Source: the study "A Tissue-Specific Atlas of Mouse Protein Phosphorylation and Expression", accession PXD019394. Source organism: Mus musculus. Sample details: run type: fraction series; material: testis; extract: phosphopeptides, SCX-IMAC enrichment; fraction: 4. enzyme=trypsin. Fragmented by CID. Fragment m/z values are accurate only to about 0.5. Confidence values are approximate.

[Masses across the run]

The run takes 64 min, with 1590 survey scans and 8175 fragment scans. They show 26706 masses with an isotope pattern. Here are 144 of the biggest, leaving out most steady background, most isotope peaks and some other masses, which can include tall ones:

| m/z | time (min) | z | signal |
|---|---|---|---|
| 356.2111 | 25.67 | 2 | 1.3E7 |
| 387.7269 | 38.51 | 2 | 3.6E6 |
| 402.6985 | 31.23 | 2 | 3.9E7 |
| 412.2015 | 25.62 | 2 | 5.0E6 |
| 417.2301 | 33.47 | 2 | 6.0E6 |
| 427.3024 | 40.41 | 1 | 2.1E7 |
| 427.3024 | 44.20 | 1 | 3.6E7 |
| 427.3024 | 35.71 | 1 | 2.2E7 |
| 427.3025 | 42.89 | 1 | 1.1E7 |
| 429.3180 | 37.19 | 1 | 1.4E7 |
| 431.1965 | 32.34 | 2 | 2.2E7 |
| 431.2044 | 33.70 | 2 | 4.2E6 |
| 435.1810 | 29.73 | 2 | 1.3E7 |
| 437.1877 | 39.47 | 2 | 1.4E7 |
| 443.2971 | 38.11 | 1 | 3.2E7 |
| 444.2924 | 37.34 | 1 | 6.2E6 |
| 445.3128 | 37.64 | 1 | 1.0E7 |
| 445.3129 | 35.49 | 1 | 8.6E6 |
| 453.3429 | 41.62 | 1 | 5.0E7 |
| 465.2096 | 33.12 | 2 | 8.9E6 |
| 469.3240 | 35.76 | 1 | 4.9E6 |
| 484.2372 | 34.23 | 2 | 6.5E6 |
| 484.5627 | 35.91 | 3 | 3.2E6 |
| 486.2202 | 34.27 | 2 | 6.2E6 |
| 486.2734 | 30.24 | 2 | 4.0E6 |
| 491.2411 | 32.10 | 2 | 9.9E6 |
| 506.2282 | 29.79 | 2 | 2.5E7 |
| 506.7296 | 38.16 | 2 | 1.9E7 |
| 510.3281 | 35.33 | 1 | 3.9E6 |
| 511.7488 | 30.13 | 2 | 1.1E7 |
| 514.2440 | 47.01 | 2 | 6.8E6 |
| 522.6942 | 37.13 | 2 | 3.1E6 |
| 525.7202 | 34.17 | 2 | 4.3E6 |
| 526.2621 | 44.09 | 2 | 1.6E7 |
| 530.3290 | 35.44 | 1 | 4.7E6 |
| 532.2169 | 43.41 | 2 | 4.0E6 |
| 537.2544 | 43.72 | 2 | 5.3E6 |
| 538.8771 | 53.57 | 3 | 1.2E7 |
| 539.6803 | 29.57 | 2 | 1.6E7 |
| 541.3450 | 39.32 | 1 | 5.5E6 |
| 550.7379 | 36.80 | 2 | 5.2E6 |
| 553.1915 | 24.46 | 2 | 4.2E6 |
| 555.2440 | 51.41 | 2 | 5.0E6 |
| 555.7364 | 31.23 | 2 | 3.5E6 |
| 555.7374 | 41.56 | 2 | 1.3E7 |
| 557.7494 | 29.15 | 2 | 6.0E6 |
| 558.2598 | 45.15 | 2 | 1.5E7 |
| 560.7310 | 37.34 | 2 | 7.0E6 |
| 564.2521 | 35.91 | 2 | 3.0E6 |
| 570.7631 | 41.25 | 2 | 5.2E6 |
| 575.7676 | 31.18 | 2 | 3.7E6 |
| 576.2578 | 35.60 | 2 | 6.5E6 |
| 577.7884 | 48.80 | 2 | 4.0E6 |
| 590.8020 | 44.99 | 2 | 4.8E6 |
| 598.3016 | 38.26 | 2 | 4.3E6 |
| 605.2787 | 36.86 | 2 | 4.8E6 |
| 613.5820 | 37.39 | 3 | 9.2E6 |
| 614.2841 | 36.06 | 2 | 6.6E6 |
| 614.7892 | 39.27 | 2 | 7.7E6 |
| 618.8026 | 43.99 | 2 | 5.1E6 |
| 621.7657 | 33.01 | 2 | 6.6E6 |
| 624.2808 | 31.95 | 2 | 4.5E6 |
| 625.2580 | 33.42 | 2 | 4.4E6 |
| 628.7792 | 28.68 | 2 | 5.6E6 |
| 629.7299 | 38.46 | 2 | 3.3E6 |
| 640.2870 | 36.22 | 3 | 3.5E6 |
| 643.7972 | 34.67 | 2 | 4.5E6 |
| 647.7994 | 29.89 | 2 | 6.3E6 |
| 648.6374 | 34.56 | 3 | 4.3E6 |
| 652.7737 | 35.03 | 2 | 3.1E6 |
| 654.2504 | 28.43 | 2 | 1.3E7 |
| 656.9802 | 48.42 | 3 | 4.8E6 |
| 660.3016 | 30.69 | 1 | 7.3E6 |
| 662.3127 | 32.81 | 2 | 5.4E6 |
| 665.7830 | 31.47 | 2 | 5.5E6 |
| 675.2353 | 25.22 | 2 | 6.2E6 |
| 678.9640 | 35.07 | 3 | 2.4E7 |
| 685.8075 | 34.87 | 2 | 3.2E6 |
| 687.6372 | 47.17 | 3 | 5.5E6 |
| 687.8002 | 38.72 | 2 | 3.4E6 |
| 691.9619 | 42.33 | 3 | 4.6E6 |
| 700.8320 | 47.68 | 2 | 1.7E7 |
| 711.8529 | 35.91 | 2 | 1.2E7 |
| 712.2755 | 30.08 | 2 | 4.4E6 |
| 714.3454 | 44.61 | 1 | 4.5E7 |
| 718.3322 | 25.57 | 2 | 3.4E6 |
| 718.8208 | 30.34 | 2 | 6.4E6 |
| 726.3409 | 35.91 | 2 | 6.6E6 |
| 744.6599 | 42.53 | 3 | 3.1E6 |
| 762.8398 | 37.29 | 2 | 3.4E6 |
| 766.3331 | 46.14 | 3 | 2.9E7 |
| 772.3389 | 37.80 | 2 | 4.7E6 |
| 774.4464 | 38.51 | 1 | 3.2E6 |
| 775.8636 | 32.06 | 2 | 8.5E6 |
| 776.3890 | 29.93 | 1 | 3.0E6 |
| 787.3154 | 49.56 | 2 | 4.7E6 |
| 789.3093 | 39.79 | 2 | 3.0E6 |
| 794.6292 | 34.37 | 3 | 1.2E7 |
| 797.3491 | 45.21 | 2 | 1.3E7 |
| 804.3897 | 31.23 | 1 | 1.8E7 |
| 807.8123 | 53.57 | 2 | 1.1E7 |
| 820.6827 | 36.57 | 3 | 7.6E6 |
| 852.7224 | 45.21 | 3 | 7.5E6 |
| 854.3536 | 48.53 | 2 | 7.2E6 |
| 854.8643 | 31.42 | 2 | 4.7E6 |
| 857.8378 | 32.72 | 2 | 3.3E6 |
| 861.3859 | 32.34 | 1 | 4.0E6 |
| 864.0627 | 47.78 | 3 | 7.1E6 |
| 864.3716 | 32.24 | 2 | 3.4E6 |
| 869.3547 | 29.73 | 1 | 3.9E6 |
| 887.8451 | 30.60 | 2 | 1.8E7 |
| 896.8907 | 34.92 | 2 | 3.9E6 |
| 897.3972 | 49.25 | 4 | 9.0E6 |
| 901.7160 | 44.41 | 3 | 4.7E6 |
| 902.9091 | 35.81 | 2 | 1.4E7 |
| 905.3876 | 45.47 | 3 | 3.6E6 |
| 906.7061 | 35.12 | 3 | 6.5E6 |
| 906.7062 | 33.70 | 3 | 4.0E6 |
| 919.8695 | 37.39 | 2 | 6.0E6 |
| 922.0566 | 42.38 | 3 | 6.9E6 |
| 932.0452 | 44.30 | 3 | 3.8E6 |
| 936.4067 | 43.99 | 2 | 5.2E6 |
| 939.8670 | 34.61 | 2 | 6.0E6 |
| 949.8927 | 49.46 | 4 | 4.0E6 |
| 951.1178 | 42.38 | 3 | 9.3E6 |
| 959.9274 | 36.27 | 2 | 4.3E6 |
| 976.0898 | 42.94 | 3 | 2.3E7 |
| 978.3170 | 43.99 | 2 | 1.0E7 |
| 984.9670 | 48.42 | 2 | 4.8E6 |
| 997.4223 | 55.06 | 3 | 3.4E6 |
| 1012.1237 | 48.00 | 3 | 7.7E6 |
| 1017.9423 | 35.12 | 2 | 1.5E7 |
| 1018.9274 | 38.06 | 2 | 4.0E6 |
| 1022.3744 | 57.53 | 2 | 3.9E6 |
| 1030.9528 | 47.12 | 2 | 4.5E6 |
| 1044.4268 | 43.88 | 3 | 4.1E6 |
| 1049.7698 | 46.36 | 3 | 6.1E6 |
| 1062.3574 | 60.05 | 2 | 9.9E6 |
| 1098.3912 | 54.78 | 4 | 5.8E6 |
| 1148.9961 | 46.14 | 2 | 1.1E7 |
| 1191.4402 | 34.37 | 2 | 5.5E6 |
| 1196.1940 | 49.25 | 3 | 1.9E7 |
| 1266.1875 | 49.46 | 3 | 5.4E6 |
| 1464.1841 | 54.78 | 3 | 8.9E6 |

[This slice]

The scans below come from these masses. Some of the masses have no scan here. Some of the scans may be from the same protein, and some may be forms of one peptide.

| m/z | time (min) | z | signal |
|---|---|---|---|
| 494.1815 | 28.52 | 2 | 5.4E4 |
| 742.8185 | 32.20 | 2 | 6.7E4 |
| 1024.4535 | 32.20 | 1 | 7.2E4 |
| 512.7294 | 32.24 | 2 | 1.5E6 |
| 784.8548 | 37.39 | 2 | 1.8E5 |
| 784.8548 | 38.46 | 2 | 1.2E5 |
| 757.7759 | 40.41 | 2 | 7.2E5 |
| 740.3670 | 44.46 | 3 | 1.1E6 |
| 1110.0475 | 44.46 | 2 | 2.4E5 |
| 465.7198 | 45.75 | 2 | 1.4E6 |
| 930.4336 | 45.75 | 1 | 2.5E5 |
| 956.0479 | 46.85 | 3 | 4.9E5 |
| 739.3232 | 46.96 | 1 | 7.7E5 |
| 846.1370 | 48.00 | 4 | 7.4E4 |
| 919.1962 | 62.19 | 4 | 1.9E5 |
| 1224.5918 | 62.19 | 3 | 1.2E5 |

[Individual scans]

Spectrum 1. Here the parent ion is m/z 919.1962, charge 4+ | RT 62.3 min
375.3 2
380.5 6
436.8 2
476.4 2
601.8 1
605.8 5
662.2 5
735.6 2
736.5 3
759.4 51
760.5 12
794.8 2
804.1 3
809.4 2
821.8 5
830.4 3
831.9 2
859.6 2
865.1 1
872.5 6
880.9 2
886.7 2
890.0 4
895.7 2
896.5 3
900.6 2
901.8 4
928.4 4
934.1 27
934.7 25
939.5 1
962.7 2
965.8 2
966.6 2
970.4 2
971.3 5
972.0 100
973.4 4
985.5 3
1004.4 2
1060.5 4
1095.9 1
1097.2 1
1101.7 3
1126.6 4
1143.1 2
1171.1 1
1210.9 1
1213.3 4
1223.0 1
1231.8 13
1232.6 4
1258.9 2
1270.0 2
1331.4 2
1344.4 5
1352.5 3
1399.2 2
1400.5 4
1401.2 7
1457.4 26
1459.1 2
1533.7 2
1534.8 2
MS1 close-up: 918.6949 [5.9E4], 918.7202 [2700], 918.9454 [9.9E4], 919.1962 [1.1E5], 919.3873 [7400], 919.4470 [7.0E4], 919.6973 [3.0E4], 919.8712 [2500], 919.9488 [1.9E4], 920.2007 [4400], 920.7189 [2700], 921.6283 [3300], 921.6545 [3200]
What each peak is: y7 (759.4); y7+i (760.5); y8 (872.5); y25^3 (934.7); y9 (985.5); y20^2 (1101.7); b25^2 (1400.5); b26^2 (1457.4)
Peptide call: SGSC[Carbamidomethyl]SS[Phospho]PQPKPNYPPLS[Phospho]PPLPLPQLLPSVTEAR isolated at M+2 (prob. 0.40) or SGS[Phospho]C[Carbamidomethyl]SSPQPKPNYPPLS[Phospho]PPLPLPQLLPSVTEAR isolated at M+2 (prob. 0.15) or SGSC[Carbamidomethyl]S[Phospho]SPQPKPNYPPLS[Phospho]PPLPLPQLLPSVTEAR isolated at M+2 (prob. 0.15) or S[Phospho]GSC[Carbamidomethyl]SSPQPKPNYPPLS[Phospho]PPLPLPQLLPSVTEAR isolated at M+2 (prob. 0.10)

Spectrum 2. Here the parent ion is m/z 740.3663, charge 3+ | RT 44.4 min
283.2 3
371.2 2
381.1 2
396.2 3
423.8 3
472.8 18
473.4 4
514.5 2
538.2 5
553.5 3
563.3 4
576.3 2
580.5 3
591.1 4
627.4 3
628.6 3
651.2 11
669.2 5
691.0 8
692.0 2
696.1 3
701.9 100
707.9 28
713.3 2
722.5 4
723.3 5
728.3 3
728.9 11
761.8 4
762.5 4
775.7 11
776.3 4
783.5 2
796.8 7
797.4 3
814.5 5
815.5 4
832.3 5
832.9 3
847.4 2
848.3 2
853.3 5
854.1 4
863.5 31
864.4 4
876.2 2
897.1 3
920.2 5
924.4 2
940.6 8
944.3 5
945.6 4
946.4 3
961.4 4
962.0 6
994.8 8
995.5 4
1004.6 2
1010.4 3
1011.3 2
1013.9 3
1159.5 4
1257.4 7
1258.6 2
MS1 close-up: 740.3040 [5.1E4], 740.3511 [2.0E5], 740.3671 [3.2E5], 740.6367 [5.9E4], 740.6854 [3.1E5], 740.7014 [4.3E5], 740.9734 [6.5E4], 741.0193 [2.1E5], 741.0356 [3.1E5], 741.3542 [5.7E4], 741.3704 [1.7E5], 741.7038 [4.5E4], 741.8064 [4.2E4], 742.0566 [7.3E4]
What each peak is: y3 (371.2); y8-H3PO4^2 (423.8); y8^2 (472.8); y4 (538.2); y5 (651.2); y12-H3PO4^2 or y11^2 (691.0); parent-H3PO4^3 (707.9); b7-H2O (723.3); b14-H2O^2 (775.7); y13^2 (796.8); y7 (847.4); y14^2 (853.3); b17-H3PO4^2 (924.4); y16^2 (940.6); y8 (944.3)
Peptide call: EPLSSINPQKT[Phospho]PPVLS[Phospho]PVR (prob. 0.85) or EPLSS[Phospho]INPQKTPPVLS[Phospho]PVR (prob. 0.10)

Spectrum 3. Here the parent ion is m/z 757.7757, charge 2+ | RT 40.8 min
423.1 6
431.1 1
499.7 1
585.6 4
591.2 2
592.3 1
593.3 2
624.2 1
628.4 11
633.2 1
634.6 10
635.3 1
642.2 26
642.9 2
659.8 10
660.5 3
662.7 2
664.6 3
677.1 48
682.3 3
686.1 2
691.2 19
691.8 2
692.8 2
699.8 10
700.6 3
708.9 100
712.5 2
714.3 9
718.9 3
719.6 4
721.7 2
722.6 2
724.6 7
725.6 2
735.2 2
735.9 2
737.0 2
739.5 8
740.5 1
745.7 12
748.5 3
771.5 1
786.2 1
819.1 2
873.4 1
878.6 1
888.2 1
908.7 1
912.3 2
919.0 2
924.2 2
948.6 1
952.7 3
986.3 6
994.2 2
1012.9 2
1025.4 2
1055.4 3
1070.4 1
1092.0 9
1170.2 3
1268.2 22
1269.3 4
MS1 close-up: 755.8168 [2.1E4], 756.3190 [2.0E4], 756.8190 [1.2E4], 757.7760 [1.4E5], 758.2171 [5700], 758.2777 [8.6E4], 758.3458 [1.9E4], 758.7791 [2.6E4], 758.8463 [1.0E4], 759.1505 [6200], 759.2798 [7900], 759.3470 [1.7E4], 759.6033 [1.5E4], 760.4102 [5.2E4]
What each peak is: b4 (423.1); b6 (591.2); b11^2 (634.6); y5 (642.2); b12^2 (691.2); parent-H3PO4^2 (708.9); b9 (986.3); b10-H3PO4 (1055.4); b11 (1268.2); b11+i (1269.3)
Peptide call: VHGEPAS[Phospho]DLS[Phospho]DID (prob. 0.99)

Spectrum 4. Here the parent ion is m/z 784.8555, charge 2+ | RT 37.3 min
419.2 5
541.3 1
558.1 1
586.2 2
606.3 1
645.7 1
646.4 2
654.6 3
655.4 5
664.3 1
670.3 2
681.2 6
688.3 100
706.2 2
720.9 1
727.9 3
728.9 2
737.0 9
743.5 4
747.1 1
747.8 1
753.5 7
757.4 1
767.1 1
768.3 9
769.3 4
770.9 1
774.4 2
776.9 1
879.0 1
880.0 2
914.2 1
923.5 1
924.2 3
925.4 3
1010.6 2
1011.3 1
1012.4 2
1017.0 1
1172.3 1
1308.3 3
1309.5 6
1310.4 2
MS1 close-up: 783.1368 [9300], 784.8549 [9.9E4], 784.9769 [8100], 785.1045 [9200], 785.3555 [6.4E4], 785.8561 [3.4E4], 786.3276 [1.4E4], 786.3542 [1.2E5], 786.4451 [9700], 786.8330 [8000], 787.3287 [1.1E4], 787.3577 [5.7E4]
What each peak is: y12^2 (654.6); b7 (743.5)
Peptide call: TC[Carbamidomethyl]PSLSPTS[Phospho]PLSNK (prob. 0.45) or TC[Carbamidomethyl]PSLSPT[Phospho]SPLSNK (prob. 0.40)

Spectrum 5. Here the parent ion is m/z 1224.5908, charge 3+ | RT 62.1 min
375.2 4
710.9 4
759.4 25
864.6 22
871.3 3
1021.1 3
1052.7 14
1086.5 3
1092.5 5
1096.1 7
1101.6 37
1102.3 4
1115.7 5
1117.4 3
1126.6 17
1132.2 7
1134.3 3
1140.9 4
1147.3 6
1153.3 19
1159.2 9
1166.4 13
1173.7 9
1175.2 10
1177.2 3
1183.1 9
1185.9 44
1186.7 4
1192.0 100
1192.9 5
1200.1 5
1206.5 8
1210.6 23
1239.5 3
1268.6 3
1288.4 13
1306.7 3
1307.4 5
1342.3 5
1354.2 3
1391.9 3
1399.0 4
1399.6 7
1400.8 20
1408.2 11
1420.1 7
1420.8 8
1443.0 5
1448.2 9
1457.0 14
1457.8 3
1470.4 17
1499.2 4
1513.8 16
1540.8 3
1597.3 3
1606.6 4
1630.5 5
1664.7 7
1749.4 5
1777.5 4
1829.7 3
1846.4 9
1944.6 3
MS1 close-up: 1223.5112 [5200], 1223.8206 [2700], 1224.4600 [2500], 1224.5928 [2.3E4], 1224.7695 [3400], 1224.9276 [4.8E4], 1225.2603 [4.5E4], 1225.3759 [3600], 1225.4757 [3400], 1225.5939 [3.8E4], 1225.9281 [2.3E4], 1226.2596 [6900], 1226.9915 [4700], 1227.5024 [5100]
What each peak is: y3 (375.2); y13^2 (710.9); y7 (759.4); y16^2 (864.6); b8 (871.3); b19-H3PO4^2 (1021.1); y20-H3PO4^2 or y19^2 (1052.7); y20-H2O^2 (1092.5); y20^2 (1101.6); b20-H2O^2 (1117.4); b20^2 (1126.6); y21-H3PO4^2 (1134.3); b21-H2O^2 or b21-NH3^2 (1166.4); b21^2 (1175.2); y21^2 (1183.1); parent-H3PO4^3 (1192.0); y11 (1210.6); y23^2 (1288.4); y12-NH3 (1306.7); b12 (1307.4); b25^2 (1400.8); b26-H3PO4^2 (1408.2); y13 (1420.8); b26-H2O^2 (1448.2); b13 (1470.4); y27^2 (1513.8); y28^2 (1597.3); b32^2 (1749.4); b17 (1944.6)
Peptide call: SGSC[Carbamidomethyl]SS[Phospho]PQPKPNYPPLS[Phospho]PPLPLPQLLPSVTEAR (prob. 0.75) or S[Phospho]GSC[Carbamidomethyl]SSPQPKPNYPPLS[Phospho]PPLPLPQLLPSVTEAR (prob. 0.10) or SGS[Phospho]C[Carbamidomethyl]SSPQPKPNYPPLS[Phospho]PPLPLPQLLPSVTEAR (prob. 0.10) or SGSC[Carbamidomethyl]S[Phospho]SPQPKPNYPPLS[Phospho]PPLPLPQLLPSVTEAR (prob. 0.05)

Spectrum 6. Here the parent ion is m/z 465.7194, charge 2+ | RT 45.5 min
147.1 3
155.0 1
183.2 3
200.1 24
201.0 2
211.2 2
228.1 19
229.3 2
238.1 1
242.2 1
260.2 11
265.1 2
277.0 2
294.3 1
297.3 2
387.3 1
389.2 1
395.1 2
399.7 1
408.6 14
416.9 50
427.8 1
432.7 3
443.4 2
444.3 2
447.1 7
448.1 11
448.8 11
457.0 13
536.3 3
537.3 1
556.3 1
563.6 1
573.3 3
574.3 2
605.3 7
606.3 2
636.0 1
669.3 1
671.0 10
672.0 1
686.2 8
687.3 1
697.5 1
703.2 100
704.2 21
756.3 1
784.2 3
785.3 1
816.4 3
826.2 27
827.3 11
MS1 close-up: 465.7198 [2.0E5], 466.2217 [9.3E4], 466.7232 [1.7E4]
What each peak is: y1 (147.1); a2 (200.1); b2 (228.1); y2 (260.2); b3 (395.1); y6^2 (408.6); parent-H3PO4^2 (416.9); b4-H3PO4 (444.3); parent-H2O^2 (457.0); y4 (536.3); y4+i (537.3); b5-H3PO4 (573.3); y5-H3PO4 (605.3); y5-H3PO4+i (606.3); y5 (703.2); y5+i (704.2); b6 (784.2); b6+i (785.3); y6 (816.4)
Peptide call: NLS[Phospho]FEIK (prob. 0.95)

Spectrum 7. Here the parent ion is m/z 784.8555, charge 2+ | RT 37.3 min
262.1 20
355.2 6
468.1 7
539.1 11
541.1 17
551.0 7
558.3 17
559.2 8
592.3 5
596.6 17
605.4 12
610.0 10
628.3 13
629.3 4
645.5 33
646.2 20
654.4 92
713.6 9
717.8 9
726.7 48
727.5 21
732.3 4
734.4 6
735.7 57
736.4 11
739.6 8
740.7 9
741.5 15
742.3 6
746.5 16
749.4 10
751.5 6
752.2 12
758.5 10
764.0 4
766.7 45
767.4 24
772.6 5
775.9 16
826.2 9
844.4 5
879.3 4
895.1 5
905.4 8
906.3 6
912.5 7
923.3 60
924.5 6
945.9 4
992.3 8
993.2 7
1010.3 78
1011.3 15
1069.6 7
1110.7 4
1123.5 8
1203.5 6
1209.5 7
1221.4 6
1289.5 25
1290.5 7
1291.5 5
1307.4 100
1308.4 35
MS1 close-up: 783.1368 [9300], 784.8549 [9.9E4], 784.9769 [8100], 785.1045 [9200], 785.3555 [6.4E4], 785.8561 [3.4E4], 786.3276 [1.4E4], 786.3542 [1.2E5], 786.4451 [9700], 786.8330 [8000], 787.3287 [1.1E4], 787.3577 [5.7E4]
What each peak is: b2 (262.1); b5-H2O or y5-NH3 (541.1); y5 (558.3); y12-H3PO4^2 (605.4); b6-H2O (628.3); b6-H2O+i (629.3); y12-H2O^2 (645.5); y12^2 (654.4); y13^2 (734.4); parent-H3PO4^2 (735.7); parent-H2O^2 (775.9); y7 (826.2); b8 (844.4); y8-H2O (905.4); y9-H3PO4 (912.5); y8 (923.3); y8+i (924.5); y9-H2O (992.3); y9 (1010.3); b11-H2O (1203.5); y12-H3PO4 (1209.5); b11 (1221.4); y12-H2O (1289.5); y12 (1307.4)
Peptide call: TC[Carbamidomethyl]PSLSPTS[Phospho]PLSNK (prob. 0.75) or TC[Carbamidomethyl]PSLSPT[Phospho]SPLSNK (prob. 0.20)

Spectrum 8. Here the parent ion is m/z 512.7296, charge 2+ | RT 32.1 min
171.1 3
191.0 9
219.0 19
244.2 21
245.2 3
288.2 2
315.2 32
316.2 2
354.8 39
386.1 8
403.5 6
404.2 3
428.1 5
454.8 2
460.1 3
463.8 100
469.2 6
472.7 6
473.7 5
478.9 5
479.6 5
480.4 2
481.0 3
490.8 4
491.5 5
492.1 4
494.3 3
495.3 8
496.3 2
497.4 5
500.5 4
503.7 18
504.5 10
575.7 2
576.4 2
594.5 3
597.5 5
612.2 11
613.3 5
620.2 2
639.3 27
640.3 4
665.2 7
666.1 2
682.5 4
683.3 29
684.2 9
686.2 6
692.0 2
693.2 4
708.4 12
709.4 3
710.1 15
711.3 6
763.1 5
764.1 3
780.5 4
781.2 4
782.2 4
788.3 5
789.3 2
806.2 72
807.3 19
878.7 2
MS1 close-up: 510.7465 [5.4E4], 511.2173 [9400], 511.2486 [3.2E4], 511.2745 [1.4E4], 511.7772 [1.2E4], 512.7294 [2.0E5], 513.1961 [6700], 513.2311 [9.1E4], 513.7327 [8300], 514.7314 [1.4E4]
What each peak is: a2 (191.0); b2 (219.0); y2 (244.2); b3-H3PO4 (288.2); y3 (315.2); y7-H3PO4^2 (354.8); b3 (386.1); y4 (428.1); parent-H3PO4^2 (463.8); parent-H2O^2 (503.7); parent-NH3^2 (504.5); b6-H3PO4 (612.2); b6-H3PO4+i (613.3); y6 (639.3); y6+i (640.3); b7-H3PO4 (683.3); b7-H3PO4+i (684.2); b6-NH3 (693.2); y7-H3PO4 (708.4); y7-H3PO4+i (709.4); b6 (710.1); b7 (781.2); y7-H2O (788.3); y7 (806.2); y7+i (807.3)
Peptide call: SMS[Phospho]PNLAPK (prob. 0.99)

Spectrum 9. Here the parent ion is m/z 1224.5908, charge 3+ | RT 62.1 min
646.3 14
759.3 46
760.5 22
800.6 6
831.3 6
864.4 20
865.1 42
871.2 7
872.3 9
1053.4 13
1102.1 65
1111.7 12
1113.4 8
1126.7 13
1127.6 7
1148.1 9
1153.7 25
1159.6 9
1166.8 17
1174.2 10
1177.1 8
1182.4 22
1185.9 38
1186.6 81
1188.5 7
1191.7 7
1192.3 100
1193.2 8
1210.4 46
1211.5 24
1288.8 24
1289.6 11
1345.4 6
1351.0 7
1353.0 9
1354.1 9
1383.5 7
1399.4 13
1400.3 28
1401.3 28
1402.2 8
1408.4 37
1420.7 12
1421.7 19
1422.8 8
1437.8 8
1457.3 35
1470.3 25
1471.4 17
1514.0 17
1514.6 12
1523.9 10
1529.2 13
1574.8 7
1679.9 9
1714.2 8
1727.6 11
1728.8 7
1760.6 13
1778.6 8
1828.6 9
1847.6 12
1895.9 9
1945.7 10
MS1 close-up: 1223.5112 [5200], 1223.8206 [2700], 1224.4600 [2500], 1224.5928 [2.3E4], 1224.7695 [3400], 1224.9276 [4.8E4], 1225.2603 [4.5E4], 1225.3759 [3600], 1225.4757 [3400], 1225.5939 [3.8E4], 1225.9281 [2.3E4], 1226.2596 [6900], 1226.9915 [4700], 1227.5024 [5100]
What each peak is: b6 (646.3); y7 (759.3); y7+i (760.5); y16^2 (864.4); b8 (871.2); y8 (872.3); y19^2 (1053.4); y20^2 (1102.1); y10 (1113.4); b20^2 (1126.7); b22-H3PO4^2 (1182.4); parent-H3PO4^3 (1192.3); y11 (1210.4); y11+i (1211.5); y23^2 (1288.8); y24^2 (1353.0); b25^2 (1400.3); y25^2 (1401.3); b26-H3PO4^2 (1408.4); y13 (1420.7); b26^2 (1457.3); b13 (1470.3); b13+i (1471.4); y27^2 (1514.0); b31^2 (1714.2)
Peptide call: SGSC[Carbamidomethyl]SS[Phospho]PQPKPNYPPLS[Phospho]PPLPLPQLLPSVTEAR (prob. 0.40) or SGS[Phospho]C[Carbamidomethyl]SSPQPKPNYPPLS[Phospho]PPLPLPQLLPSVTEAR (prob. 0.20) or S[Phospho]GSC[Carbamidomethyl]SSPQPKPNYPPLS[Phospho]PPLPLPQLLPSVTEAR (prob. 0.15) or SGSC[Carbamidomethyl]S[Phospho]SPQPKPNYPPLS[Phospho]PPLPLPQLLPSVTEAR (prob. 0.10)

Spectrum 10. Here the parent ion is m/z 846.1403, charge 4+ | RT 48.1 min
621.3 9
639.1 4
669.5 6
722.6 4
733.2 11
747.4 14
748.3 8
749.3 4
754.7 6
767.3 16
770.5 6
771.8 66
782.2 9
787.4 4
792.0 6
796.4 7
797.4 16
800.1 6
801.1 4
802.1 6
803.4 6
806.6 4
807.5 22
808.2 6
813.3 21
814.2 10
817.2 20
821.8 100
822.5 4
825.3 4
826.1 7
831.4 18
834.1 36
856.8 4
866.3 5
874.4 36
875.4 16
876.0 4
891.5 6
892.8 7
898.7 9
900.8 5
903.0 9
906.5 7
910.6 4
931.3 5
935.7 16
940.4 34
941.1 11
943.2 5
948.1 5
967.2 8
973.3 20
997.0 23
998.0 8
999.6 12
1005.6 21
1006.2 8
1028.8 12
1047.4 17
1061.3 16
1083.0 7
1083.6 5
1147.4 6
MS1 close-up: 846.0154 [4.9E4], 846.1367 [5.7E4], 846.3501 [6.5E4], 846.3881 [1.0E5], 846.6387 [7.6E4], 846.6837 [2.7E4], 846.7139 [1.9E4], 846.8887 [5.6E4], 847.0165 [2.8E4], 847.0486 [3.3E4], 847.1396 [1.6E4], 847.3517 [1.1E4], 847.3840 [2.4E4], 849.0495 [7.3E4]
What each peak is: no ion series assigned
Peptide call: not identified

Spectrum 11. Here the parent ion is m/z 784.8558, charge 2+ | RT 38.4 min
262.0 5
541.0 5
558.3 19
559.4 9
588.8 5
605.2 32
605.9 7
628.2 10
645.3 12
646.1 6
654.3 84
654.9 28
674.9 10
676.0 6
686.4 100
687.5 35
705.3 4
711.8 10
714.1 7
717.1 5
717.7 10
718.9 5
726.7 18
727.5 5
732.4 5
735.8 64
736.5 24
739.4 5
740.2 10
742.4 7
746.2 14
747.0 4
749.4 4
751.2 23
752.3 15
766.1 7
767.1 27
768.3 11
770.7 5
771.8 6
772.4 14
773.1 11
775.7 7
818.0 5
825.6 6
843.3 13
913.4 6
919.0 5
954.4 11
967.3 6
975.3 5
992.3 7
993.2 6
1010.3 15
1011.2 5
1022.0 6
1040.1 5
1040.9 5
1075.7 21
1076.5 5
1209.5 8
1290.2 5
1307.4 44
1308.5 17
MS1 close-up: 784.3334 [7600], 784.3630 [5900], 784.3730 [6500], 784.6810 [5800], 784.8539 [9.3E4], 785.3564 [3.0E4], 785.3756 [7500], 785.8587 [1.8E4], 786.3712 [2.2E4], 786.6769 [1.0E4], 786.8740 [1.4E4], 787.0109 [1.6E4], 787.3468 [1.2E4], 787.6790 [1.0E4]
What each peak is: b2 (262.0); y5 (558.3); y5+i (559.4); y12-H3PO4^2 (605.2); b6-H3PO4 (628.2); y6 (645.3); y12^2 (654.3); parent-H3PO4^2 (735.8); y7 (746.2); y7+i (747.0); parent-H2O^2 (775.7); y8 (843.3); b9-H3PO4 (913.4); y9-H2O (992.3); y9 or b10-H3PO4 (1010.3); y12-H3PO4 (1209.5); y12 (1307.4)
Peptide call: TC[Carbamidomethyl]PSLS[Phospho]PTSPLSNK (prob. 0.99)

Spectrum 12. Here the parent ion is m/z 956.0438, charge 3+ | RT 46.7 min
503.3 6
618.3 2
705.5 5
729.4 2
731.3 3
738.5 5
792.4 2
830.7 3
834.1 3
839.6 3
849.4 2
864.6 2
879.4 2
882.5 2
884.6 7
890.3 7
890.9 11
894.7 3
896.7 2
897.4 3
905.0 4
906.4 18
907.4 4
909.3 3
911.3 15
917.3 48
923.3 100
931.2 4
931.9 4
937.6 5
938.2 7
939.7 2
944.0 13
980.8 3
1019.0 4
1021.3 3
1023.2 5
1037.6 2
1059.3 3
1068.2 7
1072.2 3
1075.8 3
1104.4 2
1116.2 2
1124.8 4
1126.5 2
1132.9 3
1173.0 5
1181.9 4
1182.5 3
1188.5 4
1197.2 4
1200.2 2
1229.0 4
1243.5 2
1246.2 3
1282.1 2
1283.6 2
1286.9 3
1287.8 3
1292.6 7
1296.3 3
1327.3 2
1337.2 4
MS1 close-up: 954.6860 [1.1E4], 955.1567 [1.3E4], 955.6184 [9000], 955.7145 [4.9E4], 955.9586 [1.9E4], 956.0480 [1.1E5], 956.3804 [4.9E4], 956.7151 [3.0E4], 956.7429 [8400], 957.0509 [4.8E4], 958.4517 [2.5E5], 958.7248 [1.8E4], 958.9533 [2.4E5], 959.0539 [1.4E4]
What each peak is: y5 (503.3); y6 (618.3); b7 (731.3); b13^2 (738.5); y8 (792.4); y9 (849.4); b15^2 (879.4); y10 (906.4); y10+i (907.4); parent-H3PO4^3 (923.3); y11 (1021.3); y22-H3PO4^2 (1126.5); b22-H3PO4^2 (1132.9); b24-H3PO4^2 (1197.2)
Peptide call: APLSFTNPLHS[Phospho]DDS[Phospho]DSDGGSSDGAVTR isolated at M+1 (prob. 0.40) or APLSFTNPLHS[Phospho]DDSDS[Phospho]DGGSSDGAVTR isolated at M+1 (prob. 0.35) or APLSFTNPLHSDDS[Phospho]DS[Phospho]DGGSSDGAVTR isolated at M+1 (prob. 0.15)

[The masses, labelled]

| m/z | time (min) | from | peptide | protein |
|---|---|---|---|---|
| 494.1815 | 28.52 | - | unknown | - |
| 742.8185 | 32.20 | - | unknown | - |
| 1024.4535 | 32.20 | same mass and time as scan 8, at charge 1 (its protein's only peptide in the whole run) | SMS[Phospho]PNLAPK | Pcf11 (rests on one peptide) |
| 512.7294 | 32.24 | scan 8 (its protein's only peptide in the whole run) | SMS[Phospho]PNLAPK | Pcf11 (rests on one peptide) |
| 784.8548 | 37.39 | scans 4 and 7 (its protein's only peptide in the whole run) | TC[Carbamidomethyl]PSLSPTS[Phospho]PLSNK (site uncertain) | Pias1 (rests on one peptide) |
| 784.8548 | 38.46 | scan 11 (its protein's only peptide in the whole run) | TC[Carbamidomethyl]PSLS[Phospho]PTSPLSNK | Pias1 (rests on one peptide) |
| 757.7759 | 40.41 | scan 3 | VHGEPAS[Phospho]DLS[Phospho]DID | Brd1 (or a close relative) |
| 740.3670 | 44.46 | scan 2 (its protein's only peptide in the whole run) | EPLSSINPQKT[Phospho]PPVLS[Phospho]PVR (site uncertain) | Taf3 (rests on one peptide) |
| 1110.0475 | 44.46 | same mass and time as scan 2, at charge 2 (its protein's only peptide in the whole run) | EPLSSINPQKT[Phospho]PPVLS[Phospho]PVR (site uncertain) | Taf3 (rests on one peptide) |
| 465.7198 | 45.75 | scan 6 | NLS[Phospho]FEIK | Ptpn12 |
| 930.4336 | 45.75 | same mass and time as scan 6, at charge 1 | NLS[Phospho]FEIK | Ptpn12 |
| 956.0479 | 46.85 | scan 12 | APLSFTNPLHS[Phospho]DDS[Phospho]DSDGGSSDGAVTR isolated at M+1 (site uncertain) | Ptpn12 |
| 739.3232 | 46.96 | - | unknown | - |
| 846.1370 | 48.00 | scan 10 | unknown | - |
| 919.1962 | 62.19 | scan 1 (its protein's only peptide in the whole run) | SGSC[Carbamidomethyl]SS[Phospho]PQPKPNYPPLS[Phospho]PPLPLPQLLPSVTEAR isolated at M+2 (only a guess) | N4bp1, if the peptide is right (rests on one peptide) |
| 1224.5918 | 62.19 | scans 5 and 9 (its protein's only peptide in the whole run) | SGSC[Carbamidomethyl]SS[Phospho]PQPKPNYPPLS[Phospho]PPLPLPQLLPSVTEAR (site uncertain) | N4bp1 (rests on one peptide) |

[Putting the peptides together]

- Scans 6 and 12: 2 peptides of Tyrosine-protein phosphatase non-receptor type 12 (Ptpn12, P35831). These scans cover residues 432-438 and 593-619 of its 775 residues.